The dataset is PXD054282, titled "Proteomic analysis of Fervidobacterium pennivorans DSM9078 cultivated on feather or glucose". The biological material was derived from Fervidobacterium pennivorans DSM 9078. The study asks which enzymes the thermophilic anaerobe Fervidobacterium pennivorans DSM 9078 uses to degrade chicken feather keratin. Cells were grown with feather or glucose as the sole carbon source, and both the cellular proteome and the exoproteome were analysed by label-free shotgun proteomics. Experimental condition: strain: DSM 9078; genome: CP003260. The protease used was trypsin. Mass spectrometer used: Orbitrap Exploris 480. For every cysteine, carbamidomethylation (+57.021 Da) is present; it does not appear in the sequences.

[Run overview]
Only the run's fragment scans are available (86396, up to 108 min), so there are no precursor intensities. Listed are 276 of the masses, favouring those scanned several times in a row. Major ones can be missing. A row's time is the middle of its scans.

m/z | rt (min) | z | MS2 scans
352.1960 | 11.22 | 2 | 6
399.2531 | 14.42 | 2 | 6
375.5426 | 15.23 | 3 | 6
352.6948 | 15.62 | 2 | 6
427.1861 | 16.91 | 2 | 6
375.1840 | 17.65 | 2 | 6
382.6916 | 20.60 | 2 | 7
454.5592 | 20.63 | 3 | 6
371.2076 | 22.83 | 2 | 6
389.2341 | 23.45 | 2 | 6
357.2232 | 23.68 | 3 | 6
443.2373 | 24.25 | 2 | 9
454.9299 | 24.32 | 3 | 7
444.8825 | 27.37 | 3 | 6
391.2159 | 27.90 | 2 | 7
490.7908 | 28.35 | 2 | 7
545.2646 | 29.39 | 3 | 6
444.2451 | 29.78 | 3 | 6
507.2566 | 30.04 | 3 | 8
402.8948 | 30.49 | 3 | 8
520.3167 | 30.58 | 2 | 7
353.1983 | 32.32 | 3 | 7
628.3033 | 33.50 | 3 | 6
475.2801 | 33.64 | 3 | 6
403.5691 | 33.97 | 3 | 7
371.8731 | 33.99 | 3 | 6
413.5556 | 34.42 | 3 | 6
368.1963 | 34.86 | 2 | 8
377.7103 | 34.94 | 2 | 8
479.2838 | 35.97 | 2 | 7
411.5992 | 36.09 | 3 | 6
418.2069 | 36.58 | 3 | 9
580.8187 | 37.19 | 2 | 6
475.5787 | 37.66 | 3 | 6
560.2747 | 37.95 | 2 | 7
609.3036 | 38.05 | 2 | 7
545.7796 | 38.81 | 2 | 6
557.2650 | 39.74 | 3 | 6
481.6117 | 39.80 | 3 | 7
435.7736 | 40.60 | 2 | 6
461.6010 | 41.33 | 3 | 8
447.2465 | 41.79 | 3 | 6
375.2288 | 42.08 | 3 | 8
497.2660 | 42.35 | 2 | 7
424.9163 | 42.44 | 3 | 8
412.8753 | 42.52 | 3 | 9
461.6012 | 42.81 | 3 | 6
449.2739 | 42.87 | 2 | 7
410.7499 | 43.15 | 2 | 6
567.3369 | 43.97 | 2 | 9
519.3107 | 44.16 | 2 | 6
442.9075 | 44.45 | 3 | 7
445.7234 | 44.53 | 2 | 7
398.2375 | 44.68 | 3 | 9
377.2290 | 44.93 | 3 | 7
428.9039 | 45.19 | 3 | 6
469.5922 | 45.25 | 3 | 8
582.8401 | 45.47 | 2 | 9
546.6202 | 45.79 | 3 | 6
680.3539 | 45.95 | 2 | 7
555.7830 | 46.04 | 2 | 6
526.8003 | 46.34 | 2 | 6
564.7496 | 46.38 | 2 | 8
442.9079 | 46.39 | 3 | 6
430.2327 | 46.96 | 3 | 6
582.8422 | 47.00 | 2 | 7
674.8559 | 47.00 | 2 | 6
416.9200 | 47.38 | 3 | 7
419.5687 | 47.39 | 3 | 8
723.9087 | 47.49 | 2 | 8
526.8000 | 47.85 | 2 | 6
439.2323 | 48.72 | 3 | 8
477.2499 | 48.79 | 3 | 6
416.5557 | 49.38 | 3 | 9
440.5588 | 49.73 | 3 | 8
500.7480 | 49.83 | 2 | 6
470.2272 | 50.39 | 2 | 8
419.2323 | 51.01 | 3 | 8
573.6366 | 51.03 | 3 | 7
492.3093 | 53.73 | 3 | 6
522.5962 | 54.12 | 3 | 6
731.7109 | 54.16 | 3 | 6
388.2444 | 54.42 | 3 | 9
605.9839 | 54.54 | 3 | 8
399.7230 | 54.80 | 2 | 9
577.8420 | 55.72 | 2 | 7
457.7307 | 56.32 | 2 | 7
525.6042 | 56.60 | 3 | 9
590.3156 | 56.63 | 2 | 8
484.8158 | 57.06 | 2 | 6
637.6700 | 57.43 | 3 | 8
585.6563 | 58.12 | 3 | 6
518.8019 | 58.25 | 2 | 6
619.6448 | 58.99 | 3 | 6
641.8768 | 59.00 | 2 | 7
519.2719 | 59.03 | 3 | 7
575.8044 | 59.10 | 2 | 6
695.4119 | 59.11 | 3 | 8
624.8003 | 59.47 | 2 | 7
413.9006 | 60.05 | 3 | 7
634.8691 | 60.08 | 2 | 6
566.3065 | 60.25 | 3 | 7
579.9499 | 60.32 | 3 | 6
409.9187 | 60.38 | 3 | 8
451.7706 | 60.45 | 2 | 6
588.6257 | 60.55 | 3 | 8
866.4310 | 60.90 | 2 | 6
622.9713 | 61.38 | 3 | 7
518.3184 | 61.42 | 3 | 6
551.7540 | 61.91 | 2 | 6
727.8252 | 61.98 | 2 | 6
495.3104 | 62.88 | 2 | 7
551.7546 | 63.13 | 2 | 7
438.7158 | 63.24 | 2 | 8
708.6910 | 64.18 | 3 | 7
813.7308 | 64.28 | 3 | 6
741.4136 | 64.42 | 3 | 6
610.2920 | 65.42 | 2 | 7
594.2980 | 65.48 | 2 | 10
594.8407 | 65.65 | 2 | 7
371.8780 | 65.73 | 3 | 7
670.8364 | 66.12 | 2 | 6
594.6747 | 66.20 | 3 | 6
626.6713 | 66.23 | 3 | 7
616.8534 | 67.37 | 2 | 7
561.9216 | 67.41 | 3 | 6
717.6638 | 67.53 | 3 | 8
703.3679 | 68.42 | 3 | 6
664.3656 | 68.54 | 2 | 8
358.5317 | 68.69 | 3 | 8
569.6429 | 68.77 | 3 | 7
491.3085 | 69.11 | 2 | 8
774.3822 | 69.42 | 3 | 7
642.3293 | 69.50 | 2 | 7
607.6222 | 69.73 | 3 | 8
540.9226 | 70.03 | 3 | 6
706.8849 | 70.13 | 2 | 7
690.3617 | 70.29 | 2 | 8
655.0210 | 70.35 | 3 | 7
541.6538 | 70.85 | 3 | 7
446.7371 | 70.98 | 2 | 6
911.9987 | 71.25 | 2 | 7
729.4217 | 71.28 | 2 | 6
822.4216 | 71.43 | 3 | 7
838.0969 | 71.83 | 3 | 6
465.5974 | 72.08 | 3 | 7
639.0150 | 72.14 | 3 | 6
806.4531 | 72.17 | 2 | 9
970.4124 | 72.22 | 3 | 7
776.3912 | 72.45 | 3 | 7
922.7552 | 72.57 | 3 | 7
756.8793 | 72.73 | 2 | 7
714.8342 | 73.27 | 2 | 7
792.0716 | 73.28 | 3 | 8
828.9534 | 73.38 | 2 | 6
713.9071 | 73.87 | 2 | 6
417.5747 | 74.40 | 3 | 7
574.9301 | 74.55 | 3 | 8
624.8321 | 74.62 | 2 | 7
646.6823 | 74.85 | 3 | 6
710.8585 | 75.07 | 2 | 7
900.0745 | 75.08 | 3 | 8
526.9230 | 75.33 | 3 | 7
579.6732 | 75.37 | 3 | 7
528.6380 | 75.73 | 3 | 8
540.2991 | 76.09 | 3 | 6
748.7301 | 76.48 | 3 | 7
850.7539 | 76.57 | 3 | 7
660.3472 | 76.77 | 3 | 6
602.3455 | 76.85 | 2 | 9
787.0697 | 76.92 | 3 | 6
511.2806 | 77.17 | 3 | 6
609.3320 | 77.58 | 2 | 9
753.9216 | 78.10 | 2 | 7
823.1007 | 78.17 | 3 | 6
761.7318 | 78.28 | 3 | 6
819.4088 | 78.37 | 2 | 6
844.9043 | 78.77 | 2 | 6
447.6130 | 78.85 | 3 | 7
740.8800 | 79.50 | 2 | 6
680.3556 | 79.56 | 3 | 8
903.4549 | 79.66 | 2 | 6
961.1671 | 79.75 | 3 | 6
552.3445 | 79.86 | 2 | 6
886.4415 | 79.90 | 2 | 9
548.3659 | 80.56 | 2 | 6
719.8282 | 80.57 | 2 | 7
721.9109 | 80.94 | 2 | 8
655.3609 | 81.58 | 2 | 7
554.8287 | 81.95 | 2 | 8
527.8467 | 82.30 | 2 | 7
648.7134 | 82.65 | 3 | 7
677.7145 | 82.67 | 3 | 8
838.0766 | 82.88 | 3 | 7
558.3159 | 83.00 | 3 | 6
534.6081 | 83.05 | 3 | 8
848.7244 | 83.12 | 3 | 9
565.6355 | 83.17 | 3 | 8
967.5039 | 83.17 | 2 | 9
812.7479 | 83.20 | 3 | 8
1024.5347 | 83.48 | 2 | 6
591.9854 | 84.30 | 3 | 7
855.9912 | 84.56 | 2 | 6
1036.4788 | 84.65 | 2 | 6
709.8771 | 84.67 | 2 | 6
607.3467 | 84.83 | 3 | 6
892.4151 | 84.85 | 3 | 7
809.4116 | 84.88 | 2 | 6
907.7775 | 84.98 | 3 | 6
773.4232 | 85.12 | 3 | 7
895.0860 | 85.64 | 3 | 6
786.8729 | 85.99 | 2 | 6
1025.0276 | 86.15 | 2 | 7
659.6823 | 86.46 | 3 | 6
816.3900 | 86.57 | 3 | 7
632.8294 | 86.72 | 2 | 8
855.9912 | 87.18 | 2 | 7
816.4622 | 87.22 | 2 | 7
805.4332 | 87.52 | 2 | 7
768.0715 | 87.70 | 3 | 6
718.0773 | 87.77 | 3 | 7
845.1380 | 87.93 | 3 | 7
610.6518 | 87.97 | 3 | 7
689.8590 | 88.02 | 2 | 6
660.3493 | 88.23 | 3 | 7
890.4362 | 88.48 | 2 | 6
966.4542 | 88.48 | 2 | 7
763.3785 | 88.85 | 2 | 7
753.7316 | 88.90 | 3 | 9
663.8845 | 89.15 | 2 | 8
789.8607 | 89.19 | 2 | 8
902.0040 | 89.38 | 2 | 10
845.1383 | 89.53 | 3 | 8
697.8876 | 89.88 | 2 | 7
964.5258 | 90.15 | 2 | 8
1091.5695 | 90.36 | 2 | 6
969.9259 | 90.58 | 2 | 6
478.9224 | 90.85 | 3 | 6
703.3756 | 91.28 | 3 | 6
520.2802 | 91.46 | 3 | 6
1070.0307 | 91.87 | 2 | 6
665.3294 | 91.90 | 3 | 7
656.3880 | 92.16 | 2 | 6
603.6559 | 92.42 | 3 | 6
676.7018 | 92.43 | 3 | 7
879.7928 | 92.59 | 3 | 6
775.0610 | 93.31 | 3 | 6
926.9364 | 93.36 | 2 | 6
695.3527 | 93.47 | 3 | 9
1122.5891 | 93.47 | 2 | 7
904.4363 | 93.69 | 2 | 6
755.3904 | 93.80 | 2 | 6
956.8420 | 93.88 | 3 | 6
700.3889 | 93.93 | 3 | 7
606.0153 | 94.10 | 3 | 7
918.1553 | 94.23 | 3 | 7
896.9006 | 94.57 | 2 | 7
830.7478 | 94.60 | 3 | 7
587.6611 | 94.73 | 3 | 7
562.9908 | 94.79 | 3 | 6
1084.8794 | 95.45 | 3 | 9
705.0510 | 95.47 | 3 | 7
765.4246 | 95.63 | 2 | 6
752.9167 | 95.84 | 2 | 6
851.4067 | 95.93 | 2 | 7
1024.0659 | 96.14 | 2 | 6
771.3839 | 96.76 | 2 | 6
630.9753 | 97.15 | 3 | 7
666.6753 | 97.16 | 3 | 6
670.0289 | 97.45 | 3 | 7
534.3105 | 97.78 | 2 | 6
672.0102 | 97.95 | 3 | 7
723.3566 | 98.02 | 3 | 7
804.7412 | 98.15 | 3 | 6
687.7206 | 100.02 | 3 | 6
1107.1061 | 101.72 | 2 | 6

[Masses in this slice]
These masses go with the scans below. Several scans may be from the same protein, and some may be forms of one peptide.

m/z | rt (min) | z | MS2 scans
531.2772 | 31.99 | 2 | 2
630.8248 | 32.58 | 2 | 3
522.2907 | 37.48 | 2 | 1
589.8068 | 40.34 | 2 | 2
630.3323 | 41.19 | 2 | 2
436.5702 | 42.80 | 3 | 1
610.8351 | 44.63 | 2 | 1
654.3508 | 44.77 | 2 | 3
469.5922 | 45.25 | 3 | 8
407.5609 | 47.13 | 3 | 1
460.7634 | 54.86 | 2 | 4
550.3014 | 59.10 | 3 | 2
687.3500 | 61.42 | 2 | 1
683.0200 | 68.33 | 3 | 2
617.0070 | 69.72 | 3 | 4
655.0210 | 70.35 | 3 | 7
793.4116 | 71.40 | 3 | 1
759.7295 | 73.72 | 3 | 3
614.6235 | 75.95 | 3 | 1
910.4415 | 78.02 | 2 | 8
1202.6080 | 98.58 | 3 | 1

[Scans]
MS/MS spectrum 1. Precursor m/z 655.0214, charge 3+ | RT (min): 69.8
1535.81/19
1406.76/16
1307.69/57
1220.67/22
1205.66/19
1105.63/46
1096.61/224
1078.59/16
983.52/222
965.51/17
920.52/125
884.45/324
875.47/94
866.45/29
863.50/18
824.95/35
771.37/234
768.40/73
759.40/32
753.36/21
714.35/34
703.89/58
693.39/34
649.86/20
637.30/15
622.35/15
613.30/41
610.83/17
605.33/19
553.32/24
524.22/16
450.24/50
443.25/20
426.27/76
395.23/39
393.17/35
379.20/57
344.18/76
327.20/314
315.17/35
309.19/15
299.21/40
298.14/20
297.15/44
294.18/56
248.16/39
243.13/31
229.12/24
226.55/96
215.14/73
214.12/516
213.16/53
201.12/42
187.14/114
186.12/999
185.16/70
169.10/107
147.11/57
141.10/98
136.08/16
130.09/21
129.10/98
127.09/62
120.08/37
Suggested sequence: NVTIEVSDGKGGIANLTFK
ID confidence: 0.99
Could also be: -
From: Uncharacterized protein (Ferpe_1343, H9UD27)
Peak annotations: 120.08: imm(F), 129.10: y1-H2O, 130.09: y1-NH3, 147.11: y1, 186.12: a2, 201.12: internal-VT, 214.12: b2, 229.12: internal-EV, 243.13: internal-IE, 294.18: y2, 297.15: b3-H2O, 298.14: b3-NH3, 315.17: b3, 344.18: internal-TIE, 395.23: y3, 443.25: internal-VTIE, 553.32: y11(2+), 605.33: y5-NH3, 610.83: y12(2+), 622.35: y5, 693.39: y6, 703.89: y14(2+), 759.40: y15-H2O(2+), 768.40: y15(2+), 824.95: y16(2+), 863.50: y8, 875.47: y17(2+), 920.52: y9, 1105.63: y11, 1220.67: y12, 1307.69: y13, 1406.76: y14, 1535.81: y15

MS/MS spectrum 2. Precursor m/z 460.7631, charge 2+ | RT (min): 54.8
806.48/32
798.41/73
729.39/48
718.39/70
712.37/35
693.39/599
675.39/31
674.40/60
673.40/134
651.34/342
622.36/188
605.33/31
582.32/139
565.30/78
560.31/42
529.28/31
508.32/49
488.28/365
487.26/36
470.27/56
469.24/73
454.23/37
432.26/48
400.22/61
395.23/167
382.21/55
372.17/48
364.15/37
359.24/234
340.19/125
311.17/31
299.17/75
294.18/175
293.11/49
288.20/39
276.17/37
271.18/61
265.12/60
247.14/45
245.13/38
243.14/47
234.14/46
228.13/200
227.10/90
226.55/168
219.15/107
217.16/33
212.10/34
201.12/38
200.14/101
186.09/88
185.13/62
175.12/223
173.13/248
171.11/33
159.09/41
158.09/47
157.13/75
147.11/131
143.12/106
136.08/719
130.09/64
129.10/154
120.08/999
Relative to scan 1, this peptide measures about 1042.53 Da lighter. Recurring here: that scan's y1, y2, y3, y5 and y6.
Suggested sequence: GGIANLTFK
ID confidence: 0.99
Could also be: -
From: Uncharacterized protein (Ferpe_1343, H9UD27)
Peak annotations: 120.08: imm(F), 129.10: y1-H2O, 130.09: y1-NH3, 147.11: y1, 200.14: a3, 228.13: b3, 271.18: a4, 276.17: y2-H2O, 294.18: y2, 299.17: b4, 395.23: y3, 400.22: internal-ANLT, 432.26: y8(2+), 508.32: y4, 605.33: y5-NH3, 622.36: y5, 675.39: y6-H2O, 693.39: y6, 806.48: y7
Probably co-isolated: KNPELFYEAIR [z=3] - 175.12: y1, 243.14: b2, 288.20: y2, 359.24: y3, 469.24: b4, 488.28: y4, 582.32: b5, 651.34: y5, 729.39: b6

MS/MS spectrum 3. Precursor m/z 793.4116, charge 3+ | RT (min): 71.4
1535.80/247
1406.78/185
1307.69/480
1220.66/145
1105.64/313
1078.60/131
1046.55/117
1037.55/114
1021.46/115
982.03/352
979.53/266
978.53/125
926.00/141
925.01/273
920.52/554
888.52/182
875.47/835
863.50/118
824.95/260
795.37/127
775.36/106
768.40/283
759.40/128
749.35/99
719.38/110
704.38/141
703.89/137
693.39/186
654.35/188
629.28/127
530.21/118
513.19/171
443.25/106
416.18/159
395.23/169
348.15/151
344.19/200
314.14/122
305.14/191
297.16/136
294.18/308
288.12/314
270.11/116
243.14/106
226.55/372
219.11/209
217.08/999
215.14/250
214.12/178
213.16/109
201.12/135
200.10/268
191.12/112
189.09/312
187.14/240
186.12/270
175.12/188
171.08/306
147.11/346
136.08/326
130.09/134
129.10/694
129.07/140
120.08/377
Compared with scan 1, the neutral mass is about 415.17 Da heavier. The peaks in common include that scan's y12, y13, y14, y14(2+), y15, y15(2+), y16(2+) and y17(2+). Moved by the same mass: that scan's b2 to 629.28 (b6 here).
Suggested sequence: TDAQNVTIEVSDGKGGIANLTFK
ID confidence: 0.99
Could also be: -
From: Uncharacterized protein (Ferpe_1343, H9UD27)
Peak annotations: 120.08: imm(F), 129.10: y1-H2O, 130.09: y1-NH3, 147.11: y1, 186.12: internal-GK, 187.14: internal-TI-CO, 189.09: a2, 200.10: internal-AQ, 201.12: internal-VT, 214.12: internal-NV, 215.14: internal-TI, 217.08: b2, 243.14: internal-IE, 270.11: b3-H2O, 288.12: b3, 294.18: y2, 314.14: internal-AQN, 395.23: y3, 416.18: b4, 443.25: internal-VTIE, 513.19: b5-NH3, 629.28: b6, 654.35: y13(2+), 693.39: y6, 703.89: y14(2+), 749.35: b15-H2O(2+), 759.40: y15-H2O(2+), 768.40: y15(2+), 824.95: y16(2+), 863.50: y8, 875.47: y17(2+), 920.52: y9, 925.01: y18(2+), 982.03: y19(2+), 1037.55: y20-NH3(2+), 1105.64: y11, 1220.66: y12, 1307.69: y13, 1406.78: y14, 1535.80: y15

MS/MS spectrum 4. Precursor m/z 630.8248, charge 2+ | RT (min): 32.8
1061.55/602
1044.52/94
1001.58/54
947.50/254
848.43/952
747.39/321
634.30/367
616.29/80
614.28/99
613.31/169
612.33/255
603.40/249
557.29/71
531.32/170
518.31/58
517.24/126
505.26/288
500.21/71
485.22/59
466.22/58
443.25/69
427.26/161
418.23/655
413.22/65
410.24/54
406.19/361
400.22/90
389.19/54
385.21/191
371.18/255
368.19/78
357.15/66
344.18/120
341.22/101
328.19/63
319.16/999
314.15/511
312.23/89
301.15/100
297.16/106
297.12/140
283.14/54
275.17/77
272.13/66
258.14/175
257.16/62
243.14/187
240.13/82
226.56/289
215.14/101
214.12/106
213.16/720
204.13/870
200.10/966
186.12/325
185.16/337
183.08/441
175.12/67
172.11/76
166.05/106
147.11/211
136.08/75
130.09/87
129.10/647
Suggested sequence: AQNVTIEVSDGK
ID confidence: 0.99
Could also be: -
From: Uncharacterized protein (Ferpe_1343, H9UD27)
Peak annotations: 129.10: y1-H2O, 130.09: y1-NH3, 147.11: y1, 172.11: a2, 183.08: b2-NH3, 186.12: y2-H2O, 200.10: b2, 204.13: y2, 214.12: internal-NV, 215.14: internal-TI, 243.14: internal-IE, 297.12: b3-NH3, 301.15: y3-H2O, 314.15: b3, 319.16: y3, 344.18: internal-TIE, 406.19: y4, 413.22: b4, 443.25: internal-VTIE, 505.26: y5, 616.29: y6-H2O, 634.30: y6, 747.39: y7, 848.43: y8, 947.50: y9, 1044.52: y10-NH3, 1061.55: y10

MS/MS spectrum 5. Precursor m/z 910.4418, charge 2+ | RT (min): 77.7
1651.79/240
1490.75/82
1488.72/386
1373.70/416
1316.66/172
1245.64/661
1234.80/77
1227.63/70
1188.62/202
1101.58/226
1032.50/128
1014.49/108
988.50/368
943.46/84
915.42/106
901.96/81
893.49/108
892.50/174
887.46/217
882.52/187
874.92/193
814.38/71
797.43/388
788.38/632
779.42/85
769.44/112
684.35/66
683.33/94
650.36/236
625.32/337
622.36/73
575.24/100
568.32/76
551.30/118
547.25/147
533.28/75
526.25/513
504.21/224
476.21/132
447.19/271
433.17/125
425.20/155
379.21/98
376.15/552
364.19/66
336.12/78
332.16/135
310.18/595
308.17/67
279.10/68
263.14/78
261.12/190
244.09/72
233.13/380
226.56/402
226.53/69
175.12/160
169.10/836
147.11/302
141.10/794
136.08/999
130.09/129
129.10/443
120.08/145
Suggested sequence: APYDGAGSLTVYVTDYK
ID confidence: 0.99
Could also be: -
From: Uncharacterized protein (Ferpe_1343, H9UD27)
Peak annotations: 129.10: y1-H2O, 130.09: y1-NH3, 136.08: imm(Y), 141.10: a2, 147.11: y1, 169.10: b2, 233.13: internal-PY-CO, 244.09: internal-DGA, 261.12: internal-PY, 263.14: internal-VY, 279.10: internal-YD, 310.18: y2, 332.16: b3, 336.12: internal-YDG, 364.19: internal-TVY, 376.15: internal-PYD, 425.20: y3, 433.17: internal-PYDG, 447.19: b4, 476.21: a5, 504.21: b5, 526.25: y4, 547.25: a6, 551.30: y9(2+), 575.24: b6, 625.32: y5, 788.38: y6, 874.92: y16(2+), 887.46: y7, 915.42: b10-H2O, 988.50: y8, 1014.49: b11-H2O, 1032.50: b11, 1101.58: y9, 1188.62: y10, 1227.63: y11-H2O, 1245.64: y11, 1373.70: y13, 1488.72: y14, 1651.79: y15

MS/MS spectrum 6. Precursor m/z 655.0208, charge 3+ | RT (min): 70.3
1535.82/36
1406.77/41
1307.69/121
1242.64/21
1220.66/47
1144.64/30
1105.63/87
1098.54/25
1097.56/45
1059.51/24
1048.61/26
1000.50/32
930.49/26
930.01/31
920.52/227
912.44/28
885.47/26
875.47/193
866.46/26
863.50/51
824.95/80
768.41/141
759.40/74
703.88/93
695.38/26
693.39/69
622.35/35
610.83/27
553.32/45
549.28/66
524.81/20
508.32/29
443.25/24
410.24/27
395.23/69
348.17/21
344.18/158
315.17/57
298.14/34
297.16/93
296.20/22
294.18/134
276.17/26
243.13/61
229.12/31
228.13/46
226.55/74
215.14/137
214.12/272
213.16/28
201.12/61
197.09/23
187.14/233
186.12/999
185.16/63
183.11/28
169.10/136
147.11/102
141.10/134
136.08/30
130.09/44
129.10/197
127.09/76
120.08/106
The same precursor as scan 1. Shared peaks include scan 1's y12(2+), y13, y14, y14(2+), y15, y15(2+), y16(2+) and y17(2+).
Suggested sequence: NVTIEVSDGKGGIANLTFK
ID confidence: 0.99
Could also be: -
From: Uncharacterized protein (Ferpe_1343, H9UD27)
Peak annotations: 120.08: imm(F), 129.10: y1-H2O, 130.09: y1-NH3, 147.11: y1, 183.11: internal-VT-H2O, 186.12: a2, 187.14: internal-TI-CO, 197.09: b2-NH3, 201.12: internal-VT, 214.12: b2, 215.14: internal-TI, 228.13: internal-NL, 229.12: internal-EV, 243.13: internal-IE, 276.17: y2-H2O, 294.18: y2, 297.16: b3-H2O, 298.14: b3-NH3, 315.17: b3, 344.18: internal-TIE, 395.23: y3, 410.24: b4-H2O, 443.25: internal-VTIE, 508.32: y4, 524.81: y10(2+), 553.32: y11(2+), 610.83: y12(2+), 622.35: y5, 693.39: y6, 703.88: y14(2+), 759.40: y15-H2O(2+), 768.41: y15(2+), 824.95: y16(2+), 863.50: y8, 866.46: y17-H2O(2+), 875.47: y17(2+), 920.52: y9, 1048.61: y10, 1105.63: y11, 1220.66: y12, 1307.69: y13, 1406.77: y14, 1535.82: y15

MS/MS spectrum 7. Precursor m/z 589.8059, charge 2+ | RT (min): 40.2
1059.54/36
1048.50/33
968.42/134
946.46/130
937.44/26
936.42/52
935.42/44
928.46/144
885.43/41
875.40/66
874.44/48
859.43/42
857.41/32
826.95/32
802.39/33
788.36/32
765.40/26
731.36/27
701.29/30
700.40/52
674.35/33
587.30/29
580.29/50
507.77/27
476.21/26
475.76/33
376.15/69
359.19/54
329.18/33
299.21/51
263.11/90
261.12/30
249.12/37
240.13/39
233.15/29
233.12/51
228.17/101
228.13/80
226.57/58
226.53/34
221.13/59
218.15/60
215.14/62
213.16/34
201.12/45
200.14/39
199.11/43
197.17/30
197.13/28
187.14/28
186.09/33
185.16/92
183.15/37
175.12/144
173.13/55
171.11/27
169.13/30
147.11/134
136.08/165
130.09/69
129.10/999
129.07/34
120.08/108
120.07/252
Suggested sequence: VKAPYDGAGSLT
ID confidence: 0.99
Could also be: -
From: Uncharacterized protein (Ferpe_1343, H9UD27)
Peak annotations: 120.07: y1, 136.08: imm(Y), 186.09: internal-GAG, 215.14: y2-H2O, 228.17: b2, 233.15: y2, 299.21: b3, 329.18: internal-AGSL, 359.19: y4-H2O, 376.15: internal-PYD, 674.35: b6, 859.43: b9, 928.46: b10-H2O, 946.46: b10, 1059.54: b11

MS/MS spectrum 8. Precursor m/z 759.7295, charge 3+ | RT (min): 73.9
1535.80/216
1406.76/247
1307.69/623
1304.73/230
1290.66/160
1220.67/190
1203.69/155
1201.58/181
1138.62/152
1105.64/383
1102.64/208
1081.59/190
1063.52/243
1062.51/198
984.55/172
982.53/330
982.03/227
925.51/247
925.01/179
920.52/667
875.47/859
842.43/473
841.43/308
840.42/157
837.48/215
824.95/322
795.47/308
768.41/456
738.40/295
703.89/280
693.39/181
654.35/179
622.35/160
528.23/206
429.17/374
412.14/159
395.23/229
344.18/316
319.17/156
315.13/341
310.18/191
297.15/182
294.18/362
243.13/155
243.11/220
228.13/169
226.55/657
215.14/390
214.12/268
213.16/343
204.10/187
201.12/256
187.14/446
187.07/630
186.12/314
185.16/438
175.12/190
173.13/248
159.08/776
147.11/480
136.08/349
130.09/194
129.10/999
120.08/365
Against scan 3, the neutral mass is about 101.05 Da lighter. Recurring here: that scan's y14, y14(2+), y15, y15(2+), y16(2+), y17(2+), y18(2+) and y19(2+). Shifted by that mass: scan 3's b3 to 187.07 (b2 here), b4 to 315.13 (b3 here), b6 to 528.23 (b5 here).
Suggested sequence: DAQNVTIEVSDGKGGIANLTFK
ID confidence: 0.99
Could also be: -
From: Uncharacterized protein (Ferpe_1343, H9UD27)
Peak annotations: 120.08: imm(F), 129.10: y1-H2O, 130.09: y1-NH3, 147.11: y1, 159.08: a2, 173.13: internal-VT-CO, 186.12: internal-GK, 187.07: b2, 187.14: internal-TI-CO, 201.12: internal-VT, 214.12: internal-NV, 215.14: internal-TI, 228.13: internal-NL, 243.11: internal-QN, 243.13: internal-IE, 294.18: y2, 315.13: b3, 344.18: internal-TIE, 395.23: y3, 412.14: b4-NH3, 429.17: b4, 528.23: b5, 622.35: y5, 654.35: y13(2+), 693.39: y6, 703.89: y14(2+), 768.41: y15(2+), 824.95: y16(2+), 875.47: y17(2+), 920.52: y9, 925.01: y18(2+), 925.51: y18(2+) isotope, 982.03: y19(2+), 982.53: y19(2+) isotope, 1105.64: y11, 1220.67: y12, 1290.66: y13-NH3, 1307.69: y13, 1406.76: y14, 1535.80: y15

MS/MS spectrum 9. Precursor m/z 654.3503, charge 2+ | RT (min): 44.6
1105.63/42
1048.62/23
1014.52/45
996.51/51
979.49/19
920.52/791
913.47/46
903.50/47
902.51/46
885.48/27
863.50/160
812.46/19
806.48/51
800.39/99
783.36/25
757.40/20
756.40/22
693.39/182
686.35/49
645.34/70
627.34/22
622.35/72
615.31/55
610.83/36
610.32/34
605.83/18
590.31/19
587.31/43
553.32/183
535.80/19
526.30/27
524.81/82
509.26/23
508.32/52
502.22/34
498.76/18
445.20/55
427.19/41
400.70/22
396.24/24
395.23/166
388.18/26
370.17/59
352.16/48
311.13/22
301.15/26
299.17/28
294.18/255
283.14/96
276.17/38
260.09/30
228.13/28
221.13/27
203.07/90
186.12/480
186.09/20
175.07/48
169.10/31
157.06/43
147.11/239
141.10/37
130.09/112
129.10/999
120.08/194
Relative to scan 2, this peptide measures about 387.17 Da heavier. Shared peaks include scan 2's y1, y2, y3, y4, y5, y6 and y7. Shifted by that mass: that scan's b3 to 615.31 (b7 here), b4 to 686.35 (b8 here).
Suggested sequence: SDGKGGIANLTFK
ID confidence: 0.99
Could also be: -
From: Uncharacterized protein (Ferpe_1343, H9UD27)
Peak annotations: 120.08: imm(F), 129.10: y1-H2O, 130.09: y1-NH3, 147.11: y1, 175.07: a2, 186.09: internal-AN, 186.12: internal-GK, 203.07: b2, 228.13: internal-NL, 260.09: b3, 276.17: y2-H2O, 294.18: y2, 299.17: internal-IAN, 301.15: internal-DGK, 370.17: b4-H2O, 388.18: b4, 395.23: y3, 400.70: b9(2+), 427.19: b5-H2O, 445.20: b5, 498.76: b11-H2O(2+), 502.22: b6, 508.32: y4, 524.81: y10(2+), 553.32: y11(2+), 587.31: a7, 610.83: y12(2+), 615.31: b7, 622.35: y5, 645.34: parent-H2O(2+), 686.35: b8, 693.39: y6, 783.36: b9-NH3, 800.39: b9, 806.48: y7, 863.50: y8, 885.48: a10, 902.51: y9-H2O, 913.47: b10, 920.52: y9, 996.51: b11-H2O, 1014.52: b11, 1048.62: y10, 1105.63: y11

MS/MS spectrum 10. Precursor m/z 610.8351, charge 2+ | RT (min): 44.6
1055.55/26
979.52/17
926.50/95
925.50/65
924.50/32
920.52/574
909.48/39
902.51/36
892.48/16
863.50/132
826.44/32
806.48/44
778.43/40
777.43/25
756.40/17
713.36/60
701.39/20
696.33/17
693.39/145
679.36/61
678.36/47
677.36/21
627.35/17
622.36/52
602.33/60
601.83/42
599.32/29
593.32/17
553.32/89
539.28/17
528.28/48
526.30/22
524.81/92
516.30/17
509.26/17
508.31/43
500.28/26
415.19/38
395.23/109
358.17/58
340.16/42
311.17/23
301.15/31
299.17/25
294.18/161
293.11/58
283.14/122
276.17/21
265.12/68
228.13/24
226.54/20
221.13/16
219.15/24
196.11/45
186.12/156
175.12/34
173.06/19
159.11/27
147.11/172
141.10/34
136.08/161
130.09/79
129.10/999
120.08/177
Against scan 9, the neutral mass is about 87.03 Da lighter. Shared peaks include that scan's y4, y5, y6, y7, y8, y9, y10(2+) and y11(2+). Shifted by that mass: scan 9's b3 to 173.06 (b2 here), b4 to 301.15 (b3 here), b5 to 358.17 (b4 here), b6 to 415.19 (b5 here), b7 to 528.28 (b6 here).
Suggested sequence: DGKGGIANLTFK
ID confidence: 0.99
Could also be: -
From: Uncharacterized protein (Ferpe_1343, H9UD27)
Peak annotations: 120.08: imm(F), 129.10: y1-H2O, 130.09: y1-NH3, 147.11: y1, 173.06: b2, 186.12: internal-GK, 228.13: internal-NL, 276.17: y2-H2O, 283.14: b3-H2O, 294.18: y2, 299.17: internal-IAN, 301.15: b3, 340.16: b4-H2O, 358.17: b4, 395.23: y3, 415.19: b5, 500.28: a6, 508.31: y4, 516.30: y10-NH3(2+), 524.81: y10(2+), 528.28: b6, 553.32: y11(2+), 599.32: b7, 601.83: parent-H2O(2+), 602.33: parent-NH3(2+), 622.36: y5, 693.39: y6, 696.33: b8-NH3, 713.36: b8, 806.48: y7, 826.44: b9, 863.50: y8, 902.51: y9-H2O, 909.48: b10-H2O, 920.52: y9

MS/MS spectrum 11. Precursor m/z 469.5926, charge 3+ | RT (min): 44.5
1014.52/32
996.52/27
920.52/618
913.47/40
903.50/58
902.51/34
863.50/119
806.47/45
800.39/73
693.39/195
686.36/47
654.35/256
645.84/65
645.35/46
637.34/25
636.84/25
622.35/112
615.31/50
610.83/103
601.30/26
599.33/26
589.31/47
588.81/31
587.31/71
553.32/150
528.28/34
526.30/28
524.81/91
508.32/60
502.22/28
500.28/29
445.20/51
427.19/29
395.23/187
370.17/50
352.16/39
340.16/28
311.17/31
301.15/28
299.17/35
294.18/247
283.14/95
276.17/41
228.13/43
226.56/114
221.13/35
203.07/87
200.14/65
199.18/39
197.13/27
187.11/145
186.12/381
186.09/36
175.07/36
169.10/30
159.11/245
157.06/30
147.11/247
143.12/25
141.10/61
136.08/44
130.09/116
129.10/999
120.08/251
Against scan 9, this peptide measures about 99.07 Da heavier. The peaks in common include that scan's y5, y6, y7, y8, y9, y10(2+), y11(2+) and y12(2+). Shifted by that mass: scan 9's b6 to 601.30 (b7 here).
Suggested sequence: VSDGKGGIANLTFK
ID confidence: 0.99
Could also be: -
From: Uncharacterized protein (Ferpe_1343, H9UD27)
Peak annotations: 120.08: imm(F), 129.10: y1-H2O, 130.09: y1-NH3, 147.11: y1, 159.11: a2, 169.10: b2-H2O, 175.07: internal-SD-CO, 186.09: internal-AN, 186.12: internal-GK, 187.11: b2, 200.14: internal-NL-CO, 203.07: internal-SD, 228.13: internal-NL, 276.17: y2-H2O, 294.18: y2, 299.17: internal-IAN, 301.15: b7(2+), 395.23: y3, 524.81: y10(2+), 553.32: y11(2+), 601.30: b7, 610.83: y12(2+), 622.35: y5, 645.35: y13-H2O(2+), 645.84: y13-NH3(2+), 654.35: y13(2+), 693.39: y6, 806.47: y7, 863.50: y8, 902.51: y9-H2O, 903.50: y9-NH3, 920.52: y9

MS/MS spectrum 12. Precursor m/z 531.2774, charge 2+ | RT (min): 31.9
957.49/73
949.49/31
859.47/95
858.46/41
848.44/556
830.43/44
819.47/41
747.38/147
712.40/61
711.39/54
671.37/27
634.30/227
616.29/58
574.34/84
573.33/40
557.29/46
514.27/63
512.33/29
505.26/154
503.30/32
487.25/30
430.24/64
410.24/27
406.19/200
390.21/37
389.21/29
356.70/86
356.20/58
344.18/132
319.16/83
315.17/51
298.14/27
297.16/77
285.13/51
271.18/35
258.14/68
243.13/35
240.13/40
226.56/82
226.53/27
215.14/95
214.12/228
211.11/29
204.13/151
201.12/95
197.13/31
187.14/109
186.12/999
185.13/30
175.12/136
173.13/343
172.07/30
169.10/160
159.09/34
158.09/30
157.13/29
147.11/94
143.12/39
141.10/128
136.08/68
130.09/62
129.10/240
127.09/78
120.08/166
Against scan 4, this peptide measures about 199.09 Da lighter. Recurring here: that scan's y1, y2, y3, y4, y5, y6, y7 and y8. Moved by the same mass: that scan's b4 to 214.12 (b2 here).
Suggested sequence: NVTIEVSDGK
ID confidence: 0.99
Could also be: -
From: Uncharacterized protein (Ferpe_1343, H9UD27)
Peak annotations: 129.10: y1-H2O, 130.09: y1-NH3, 147.11: y1, 173.13: internal-VT-CO, 186.12: a2, 187.14: internal-TI-CO, 197.13: internal-TI-H2O, 201.12: internal-VT, 204.13: y2, 214.12: b2, 215.14: internal-TI, 243.13: internal-IE, 297.16: b3-H2O, 298.14: b3-NH3, 315.17: b3, 319.16: y3, 344.18: internal-TIE, 406.19: y4, 410.24: b4-H2O, 487.25: y5-H2O, 505.26: y5, 557.29: b5, 616.29: y6-H2O, 634.30: y6, 747.38: y7, 830.43: y8-H2O, 848.44: y8

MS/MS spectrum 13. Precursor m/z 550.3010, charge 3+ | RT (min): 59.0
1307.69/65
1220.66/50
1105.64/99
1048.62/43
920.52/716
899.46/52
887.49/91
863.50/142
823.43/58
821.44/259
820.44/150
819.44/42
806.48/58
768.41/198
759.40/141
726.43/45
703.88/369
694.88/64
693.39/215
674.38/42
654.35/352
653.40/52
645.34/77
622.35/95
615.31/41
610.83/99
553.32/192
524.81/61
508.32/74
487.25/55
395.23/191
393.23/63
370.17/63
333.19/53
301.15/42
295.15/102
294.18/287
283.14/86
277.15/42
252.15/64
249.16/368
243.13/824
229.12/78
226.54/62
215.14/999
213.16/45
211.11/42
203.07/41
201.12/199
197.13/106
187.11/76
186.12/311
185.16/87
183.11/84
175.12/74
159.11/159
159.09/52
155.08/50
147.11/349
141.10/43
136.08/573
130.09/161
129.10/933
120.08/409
Relative to scan 11, this peptide measures about 242.13 Da heavier. Recurring here: scan 11's y6, y7, y8, y9, y10(2+), y11(2+), y12(2+) and y13(2+).
Suggested sequence: IEVSDGKGGIANLTFK
ID confidence: 0.99
Could also be: -
From: Uncharacterized protein (Ferpe_1343, H9UD27)
Peak annotations: 120.08: imm(F), 129.10: y1-H2O, 130.09: y1-NH3, 147.11: y1, 159.11: internal-VS-CO, 186.12: internal-GK, 187.11: internal-VS, 201.12: internal-EV-CO, 203.07: internal-SD, 211.11: internal-EV-H2O, 215.14: a2, 229.12: internal-EV, 243.13: b2, 277.15: y2-NH3, 294.18: y2, 301.15: internal-DGK, 395.23: y3, 508.32: y4, 524.81: y10(2+), 553.32: y11(2+), 610.83: y12(2+), 622.35: y5, 645.34: y13-H2O(2+), 654.35: y13(2+), 693.39: y6, 694.88: y14-H2O(2+), 703.88: y14(2+), 759.40: y15-H2O(2+), 768.41: y15(2+), 806.48: y7, 863.50: y8, 920.52: y9, 1048.62: y10, 1105.64: y11, 1220.66: y12, 1307.69: y13

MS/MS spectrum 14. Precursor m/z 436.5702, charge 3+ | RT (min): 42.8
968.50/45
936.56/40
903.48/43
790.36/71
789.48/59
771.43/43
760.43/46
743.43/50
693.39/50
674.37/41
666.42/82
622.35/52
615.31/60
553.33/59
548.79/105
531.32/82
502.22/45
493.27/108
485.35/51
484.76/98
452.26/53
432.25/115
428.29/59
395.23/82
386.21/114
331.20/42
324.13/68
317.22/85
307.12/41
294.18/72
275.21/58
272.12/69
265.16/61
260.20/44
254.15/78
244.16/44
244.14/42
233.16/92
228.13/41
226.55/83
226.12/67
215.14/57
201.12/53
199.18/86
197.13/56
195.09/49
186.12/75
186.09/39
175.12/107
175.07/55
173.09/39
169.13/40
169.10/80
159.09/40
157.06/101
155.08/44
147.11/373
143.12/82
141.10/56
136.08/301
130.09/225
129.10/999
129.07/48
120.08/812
Same neutral mass as scan 9, at another charge, but 2 min earlier. The peaks in common include that scan's b6, b7, y1, y2, y3, y5 and y6.
Suggested sequence: SDGKGGIANLTFK
ID confidence: 0.99
Could also be: -
From: Uncharacterized protein (Ferpe_1343, H9UD27)
Peak annotations: 120.08: imm(F), 129.10: y1-H2O, 130.09: y1-NH3, 147.11: y1, 175.07: a2, 228.13: internal-GGI, 294.18: y2, 395.23: y3, 432.25: y8(2+), 502.22: b6, 615.31: b7, 622.35: y5, 693.39: y6, 903.48: y9-NH3

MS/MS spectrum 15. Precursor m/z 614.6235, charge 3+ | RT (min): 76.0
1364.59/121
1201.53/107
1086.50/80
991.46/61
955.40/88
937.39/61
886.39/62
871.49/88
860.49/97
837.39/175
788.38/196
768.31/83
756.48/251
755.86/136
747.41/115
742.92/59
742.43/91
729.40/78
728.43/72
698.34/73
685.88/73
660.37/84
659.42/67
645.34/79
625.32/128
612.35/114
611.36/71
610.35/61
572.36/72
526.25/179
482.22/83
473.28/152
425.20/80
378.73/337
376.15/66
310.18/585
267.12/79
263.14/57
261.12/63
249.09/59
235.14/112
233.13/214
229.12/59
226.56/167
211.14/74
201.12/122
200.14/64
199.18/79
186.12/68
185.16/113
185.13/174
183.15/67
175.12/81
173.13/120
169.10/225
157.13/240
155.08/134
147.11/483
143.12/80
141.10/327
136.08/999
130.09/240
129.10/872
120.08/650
Relative to scan 5, this peptide measures about 21.98 Da heavier. The peaks in common include that scan's b2, y1, y2, y3, y4, y5 and y6.
Suggested sequence: APYDGAGSLTVYVTDYK + a sodium ion in place of a proton (+21.982 Da) (site open)
ID confidence: 0.90
Could also be: -
From: Uncharacterized protein (Ferpe_1343, H9UD27)
Peak annotations: 129.10: y1-H2O, 130.09: y1-NH3, 136.08: imm(Y), 141.10: a2, 147.11: y1, 169.10: b2, 310.18: y2, 425.20: y3, 526.25: y4, 625.32: y5, 755.86: y14(2+), 788.38: y6, 837.39: y15(2+)

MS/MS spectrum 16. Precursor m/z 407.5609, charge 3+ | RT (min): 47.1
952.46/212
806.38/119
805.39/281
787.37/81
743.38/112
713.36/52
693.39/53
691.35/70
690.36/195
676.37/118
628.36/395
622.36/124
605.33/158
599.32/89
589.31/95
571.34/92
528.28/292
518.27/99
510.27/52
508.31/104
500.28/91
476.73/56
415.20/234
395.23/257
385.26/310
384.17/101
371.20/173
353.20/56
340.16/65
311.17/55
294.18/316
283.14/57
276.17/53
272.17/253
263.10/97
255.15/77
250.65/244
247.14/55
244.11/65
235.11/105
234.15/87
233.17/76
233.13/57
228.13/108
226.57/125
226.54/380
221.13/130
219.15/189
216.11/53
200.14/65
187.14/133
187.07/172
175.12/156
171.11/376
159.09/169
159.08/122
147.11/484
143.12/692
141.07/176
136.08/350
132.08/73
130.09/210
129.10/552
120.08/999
The same neutral mass as scan 10, in a different charge state, but 2 min later. The peaks in common include that scan's b7, b8, y1, y2, y3, y4, y5 and y6.
Suggested sequence: DGKGGIANLTFK
ID confidence: 0.99
Could also be: -
From: Uncharacterized protein (Ferpe_1343, H9UD27)
Peak annotations: 120.08: imm(F), 129.10: y1-H2O, 130.09: y1-NH3, 147.11: y1, 228.13: internal-GGI, 276.17: y2-H2O, 283.14: b3-H2O, 294.18: y2, 340.16: b4-H2O, 395.23: y3, 415.20: b5, 500.28: a6, 508.31: y4, 510.27: b6-H2O, 528.28: b6, 599.32: b7, 605.33: y5-NH3, 622.36: y5, 676.37: y6-NH3, 693.39: y6, 713.36: b8

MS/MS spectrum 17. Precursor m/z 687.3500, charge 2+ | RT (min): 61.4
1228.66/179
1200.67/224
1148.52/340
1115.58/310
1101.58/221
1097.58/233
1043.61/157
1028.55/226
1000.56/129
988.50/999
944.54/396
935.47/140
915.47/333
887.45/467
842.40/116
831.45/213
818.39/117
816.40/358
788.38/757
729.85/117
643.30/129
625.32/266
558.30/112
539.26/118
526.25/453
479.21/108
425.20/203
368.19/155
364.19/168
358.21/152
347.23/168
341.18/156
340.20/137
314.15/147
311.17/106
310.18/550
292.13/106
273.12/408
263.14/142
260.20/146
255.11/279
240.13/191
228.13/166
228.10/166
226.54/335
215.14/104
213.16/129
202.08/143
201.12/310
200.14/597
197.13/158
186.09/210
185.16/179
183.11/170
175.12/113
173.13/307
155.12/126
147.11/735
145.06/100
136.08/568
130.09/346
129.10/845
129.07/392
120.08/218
Against scan 5, this peptide measures about 446.18 Da lighter. Shared peaks include scan 5's y2, y3, y4, y5, y6, y7, y8 and y9. Shifted by that mass: scan 5's b6 to 129.07 (b2 here).
Suggested sequence: GAGSLTVYVTDYK
ID confidence: 0.99
Could also be: -
From: Uncharacterized protein (Ferpe_1343, H9UD27)
Peak annotations: 129.07: b2, 129.10: y1-H2O, 130.09: y1-NH3, 136.08: imm(Y), 145.06: internal-GS, 147.11: y1, 173.13: internal-SL-CO, 183.11: internal-SL-H2O, 186.09: b3, 197.13: internal-LT-H2O, 201.12: internal-SL, 215.14: internal-LT, 255.11: b4-H2O, 263.14: internal-VY, 273.12: b4, 310.18: y2, 364.19: internal-TVY, 368.19: b5-H2O, 425.20: y3, 526.25: y4, 625.32: y5, 788.38: y6, 887.45: y7, 988.50: y8, 1101.58: y9

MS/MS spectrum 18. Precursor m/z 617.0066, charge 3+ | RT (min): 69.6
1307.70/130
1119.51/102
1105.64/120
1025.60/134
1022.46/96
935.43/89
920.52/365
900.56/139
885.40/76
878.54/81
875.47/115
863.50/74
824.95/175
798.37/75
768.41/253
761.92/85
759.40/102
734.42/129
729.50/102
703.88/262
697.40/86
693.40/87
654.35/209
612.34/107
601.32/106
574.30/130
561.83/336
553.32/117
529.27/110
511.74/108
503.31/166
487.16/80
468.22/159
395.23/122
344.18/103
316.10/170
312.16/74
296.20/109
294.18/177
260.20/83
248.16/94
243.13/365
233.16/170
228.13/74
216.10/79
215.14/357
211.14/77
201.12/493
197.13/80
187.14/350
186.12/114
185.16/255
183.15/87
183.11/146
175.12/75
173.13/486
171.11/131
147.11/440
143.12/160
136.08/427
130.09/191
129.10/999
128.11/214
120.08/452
Compared with scan 6, the neutral mass is about 114.04 Da lighter. Recurring here: that scan's y9, y11, y11(2+), y13, y14(2+), y15(2+), y16(2+) and y17(2+). Shifted by that mass: that scan's b3 to 201.12 (b2 here).
Suggested sequence: VTIEVSDGKGGIANLTFK
ID confidence: 0.99
Could also be: -
From: Uncharacterized protein (Ferpe_1343, H9UD27)
Peak annotations: 120.08: imm(F), 129.10: y1-H2O, 130.09: y1-NH3, 147.11: y1, 173.13: a2, 183.11: b2-H2O, 201.12: b2, 228.13: internal-GGI, 294.18: y2, 296.20: b3-H2O, 344.18: internal-TIE, 395.23: y3, 553.32: y11(2+), 654.35: y13(2+), 693.40: y6, 703.88: y14(2+), 759.40: y15-H2O(2+), 768.41: y15(2+), 824.95: y16(2+), 863.50: y8, 875.47: y17(2+), 920.52: y9, 1105.64: y11, 1307.70: y13

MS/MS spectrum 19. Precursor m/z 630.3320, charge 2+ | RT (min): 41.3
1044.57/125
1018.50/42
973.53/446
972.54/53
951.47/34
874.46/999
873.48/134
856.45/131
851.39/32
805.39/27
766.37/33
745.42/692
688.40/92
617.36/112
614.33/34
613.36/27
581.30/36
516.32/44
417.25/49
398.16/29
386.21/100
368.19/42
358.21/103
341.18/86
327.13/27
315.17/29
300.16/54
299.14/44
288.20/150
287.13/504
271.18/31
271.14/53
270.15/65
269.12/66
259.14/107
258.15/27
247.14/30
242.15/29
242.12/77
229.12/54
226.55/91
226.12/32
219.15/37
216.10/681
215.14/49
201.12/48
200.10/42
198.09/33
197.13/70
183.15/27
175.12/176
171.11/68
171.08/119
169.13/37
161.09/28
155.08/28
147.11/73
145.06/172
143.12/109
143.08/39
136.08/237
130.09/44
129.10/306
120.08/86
Suggested sequence: SGAAVEGATVELR
ID confidence: 0.99
Could also be: -
From: Uncharacterized protein (Ferpe_1343, H9UD27) (or a close relative)
Peak annotations: 143.08: internal-AA, 143.12: internal-AV-CO, 145.06: b2, 171.11: internal-AV, 175.12: y1, 198.09: b3-H2O, 200.10: internal-GAA, 201.12: internal-TV, 216.10: b3, 229.12: internal-VE, 242.15: internal-AAV, 259.14: a4, 269.12: b4-H2O, 271.18: y2-NH3, 287.13: b4, 288.20: y2, 300.16: internal-AVE, 358.21: a5, 368.19: b5-H2O, 386.21: b5, 417.25: y3, 516.32: y4, 617.36: y5, 688.40: y6, 745.42: y7, 856.45: y8-H2O, 874.46: y8, 973.53: y9, 1044.57: y10

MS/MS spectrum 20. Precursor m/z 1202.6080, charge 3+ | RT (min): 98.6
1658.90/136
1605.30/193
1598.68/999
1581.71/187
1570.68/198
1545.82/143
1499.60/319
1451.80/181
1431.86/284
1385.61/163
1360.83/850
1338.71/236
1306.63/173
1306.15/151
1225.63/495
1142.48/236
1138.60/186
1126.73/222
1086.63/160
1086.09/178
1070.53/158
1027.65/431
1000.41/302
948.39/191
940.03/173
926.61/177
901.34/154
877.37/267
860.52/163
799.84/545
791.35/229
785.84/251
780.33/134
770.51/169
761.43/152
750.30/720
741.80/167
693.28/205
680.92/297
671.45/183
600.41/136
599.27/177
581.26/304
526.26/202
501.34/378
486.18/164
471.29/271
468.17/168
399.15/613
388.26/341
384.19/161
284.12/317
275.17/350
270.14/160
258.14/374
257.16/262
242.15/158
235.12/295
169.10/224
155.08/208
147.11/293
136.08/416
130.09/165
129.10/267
Suggested sequence: AGTNTVATTTTDETGKASFSNVLLSSTTDFDIVIK
ID confidence: 0.60
Could also be: -
From: Uncharacterized protein (Ferpe_1343, H9UD27), if the peptide is right
Peak annotations: 129.10: y1-H2O, 130.09: y1-NH3, 147.11: y1, 526.26: b6-H2O, 1138.60: y10, 1225.63: y11, 1338.71: y12, 1451.80: y13

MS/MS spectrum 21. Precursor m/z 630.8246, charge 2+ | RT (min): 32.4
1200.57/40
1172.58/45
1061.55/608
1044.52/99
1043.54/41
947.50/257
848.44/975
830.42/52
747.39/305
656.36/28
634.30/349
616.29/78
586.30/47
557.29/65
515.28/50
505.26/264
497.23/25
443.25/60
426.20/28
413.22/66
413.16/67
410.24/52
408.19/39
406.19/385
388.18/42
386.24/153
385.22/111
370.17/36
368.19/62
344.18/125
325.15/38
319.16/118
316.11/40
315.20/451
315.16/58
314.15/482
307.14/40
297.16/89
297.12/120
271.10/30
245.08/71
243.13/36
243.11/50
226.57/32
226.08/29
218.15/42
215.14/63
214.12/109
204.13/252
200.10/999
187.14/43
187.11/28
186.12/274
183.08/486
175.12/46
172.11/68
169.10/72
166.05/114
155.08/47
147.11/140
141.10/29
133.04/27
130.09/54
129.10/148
Same precursor as scan 4 and at about the same time. The peaks in common include scan 4's y3, y4, y5, y6, y7, y8, y9 and y10.
Suggested sequence: AQNVTIEVSDGK
ID confidence: 0.99
Could also be: -
From: Uncharacterized protein (Ferpe_1343, H9UD27)
Peak annotations: 129.10: y1-H2O, 130.09: y1-NH3, 147.11: y1, 172.11: a2, 183.08: b2-NH3, 186.12: y2-H2O, 187.11: y2-NH3, 187.14: internal-TI-CO, 200.10: b2, 204.13: y2, 214.12: internal-NV, 215.14: internal-TI, 243.11: internal-QN, 243.13: internal-IE, 297.12: b3-NH3, 314.15: b3, 319.16: y3, 344.18: internal-TIE, 385.22: a4, 388.18: y4-H2O, 406.19: y4, 413.22: b4, 443.25: internal-VTIE, 497.23: b5-NH3, 505.26: y5, 586.30: y11-H2O(2+), 616.29: y6-H2O, 634.30: y6, 747.39: y7, 830.42: y8-H2O, 848.44: y8, 947.50: y9, 1043.54: y10-H2O, 1044.52: y10-NH3, 1061.55: y10, 1172.58: y11-NH3

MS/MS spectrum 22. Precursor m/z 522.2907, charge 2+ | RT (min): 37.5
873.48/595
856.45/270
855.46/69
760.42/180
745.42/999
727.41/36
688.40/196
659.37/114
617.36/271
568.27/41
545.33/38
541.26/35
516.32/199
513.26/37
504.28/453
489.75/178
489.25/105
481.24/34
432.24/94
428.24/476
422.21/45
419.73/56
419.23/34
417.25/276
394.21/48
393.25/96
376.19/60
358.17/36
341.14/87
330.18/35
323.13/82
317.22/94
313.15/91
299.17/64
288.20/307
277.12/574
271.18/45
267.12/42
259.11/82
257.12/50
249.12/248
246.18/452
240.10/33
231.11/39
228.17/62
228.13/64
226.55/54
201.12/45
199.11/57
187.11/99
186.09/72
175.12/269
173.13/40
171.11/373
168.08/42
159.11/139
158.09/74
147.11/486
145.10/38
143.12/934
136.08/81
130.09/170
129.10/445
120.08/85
Suggested sequence: AVQGATVELR
ID confidence: 0.90
Could also be: -
From: Uncharacterized protein (Ferpe_1343, H9UD27)
Peak annotations: 143.12: a2, 158.09: y1-NH3, 171.11: b2, 173.13: internal-TV-CO, 175.12: y1, 186.09: internal-QG, 201.12: internal-TV, 228.13: internal-VQ, 257.12: internal-QGA, 271.18: a3, 288.20: y2, 299.17: b3, 358.17: internal-QGAT, 417.25: y3, 428.24: y8-H2O(2+), 516.32: y4, 617.36: y5, 688.40: y6, 727.41: y7-H2O, 745.42: y7, 855.46: y8-H2O, 856.45: y8-NH3, 873.48: y8

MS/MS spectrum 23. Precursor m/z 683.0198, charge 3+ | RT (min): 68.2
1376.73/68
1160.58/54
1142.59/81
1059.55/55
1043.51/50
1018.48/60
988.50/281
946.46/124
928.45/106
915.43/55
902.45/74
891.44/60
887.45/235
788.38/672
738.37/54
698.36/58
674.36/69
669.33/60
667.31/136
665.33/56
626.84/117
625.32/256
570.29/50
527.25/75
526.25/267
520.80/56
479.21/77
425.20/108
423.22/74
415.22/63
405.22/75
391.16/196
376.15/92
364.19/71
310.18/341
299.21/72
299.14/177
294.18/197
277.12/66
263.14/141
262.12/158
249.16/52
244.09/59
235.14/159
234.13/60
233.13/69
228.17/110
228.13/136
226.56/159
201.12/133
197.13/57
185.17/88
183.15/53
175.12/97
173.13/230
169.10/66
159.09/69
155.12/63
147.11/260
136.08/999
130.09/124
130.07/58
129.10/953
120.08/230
Against scan 5, the neutral mass is about 227.17 Da heavier. Recurring here: that scan's y1, y2, y3, y4, y5, y6, y7 and y8. Shifted by that mass: scan 5's b4 to 674.36 (b6 here).
Suggested sequence: VKAPYDGAGSLTVYVTDYK
ID confidence: 0.99
Could also be: -
From: Uncharacterized protein (Ferpe_1343, H9UD27)
Peak annotations: 129.10: y1-H2O, 130.09: y1-NH3, 136.08: imm(Y), 147.11: y1, 169.10: internal-AP, 173.13: internal-SL-CO, 201.12: internal-SL, 228.17: b2, 235.14: internal-VY-CO, 244.09: internal-DGA, 263.14: internal-VY, 299.21: b3, 310.18: y2, 364.19: internal-TVY, 376.15: internal-PYD, 425.20: y3, 479.21: internal-YVTD, 526.25: y4, 625.32: y5, 674.36: b6, 788.38: y6, 887.45: y7, 928.45: b10-H2O, 946.46: b10, 988.50: y8, 1059.55: b11, 1142.59: b12-H2O, 1160.58: b12

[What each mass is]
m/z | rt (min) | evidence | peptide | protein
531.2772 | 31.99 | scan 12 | NVTIEVSDGK | Uncharacterized protein (H9UD27)
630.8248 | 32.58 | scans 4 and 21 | AQNVTIEVSDGK | Uncharacterized protein (H9UD27)
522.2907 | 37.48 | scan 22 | AVQGATVELR | Uncharacterized protein (H9UD27)
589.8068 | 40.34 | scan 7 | VKAPYDGAGSLT | Uncharacterized protein (H9UD27)
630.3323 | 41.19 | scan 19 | SGAAVEGATVELR | Uncharacterized protein (H9UD27) (or a close relative)
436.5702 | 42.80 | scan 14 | SDGKGGIANLTFK | Uncharacterized protein (H9UD27)
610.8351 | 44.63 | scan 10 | DGKGGIANLTFK | Uncharacterized protein (H9UD27)
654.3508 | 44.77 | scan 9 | SDGKGGIANLTFK | Uncharacterized protein (H9UD27)
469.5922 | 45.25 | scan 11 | VSDGKGGIANLTFK | Uncharacterized protein (H9UD27)
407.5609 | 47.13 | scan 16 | DGKGGIANLTFK | Uncharacterized protein (H9UD27)
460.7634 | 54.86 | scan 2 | GGIANLTFK | Uncharacterized protein (H9UD27)
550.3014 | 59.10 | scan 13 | IEVSDGKGGIANLTFK | Uncharacterized protein (H9UD27)
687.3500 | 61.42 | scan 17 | GAGSLTVYVTDYK | Uncharacterized protein (H9UD27)
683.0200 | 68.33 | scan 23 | VKAPYDGAGSLTVYVTDYK | Uncharacterized protein (H9UD27)
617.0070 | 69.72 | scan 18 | VTIEVSDGKGGIANLTFK | Uncharacterized protein (H9UD27)
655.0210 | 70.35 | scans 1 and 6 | NVTIEVSDGKGGIANLTFK | Uncharacterized protein (H9UD27)
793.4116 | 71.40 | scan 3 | TDAQNVTIEVSDGKGGIANLTFK | Uncharacterized protein (H9UD27)
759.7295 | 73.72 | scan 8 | DAQNVTIEVSDGKGGIANLTFK | Uncharacterized protein (H9UD27)
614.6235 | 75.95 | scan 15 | APYDGAGSLTVYVTDYK with a sodium ion in place of a proton (+21.982 Da) (unlocalised) | Uncharacterized protein (H9UD27)
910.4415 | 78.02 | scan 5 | APYDGAGSLTVYVTDYK | Uncharacterized protein (H9UD27)
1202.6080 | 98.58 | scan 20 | AGTNTVATTTTDETGKASFSNVLLSSTTDFDIVIK (uncertain) | Uncharacterized protein (H9UD27), if the peptide is right

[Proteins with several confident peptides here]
- Scans 1, 2, 3, 4, 5, 6, 7, 8, 9, 10, 11, 12, 13, 14, 15, 16, 17, 18, 19, 21, 22 and 23: 17 peptides of Uncharacterized protein (Ferpe_1343, H9UD27). These scans cover residues 276-330 of its 804 residues. 1 of the peptides could also come from a close relative. Scan 20 may belong here too.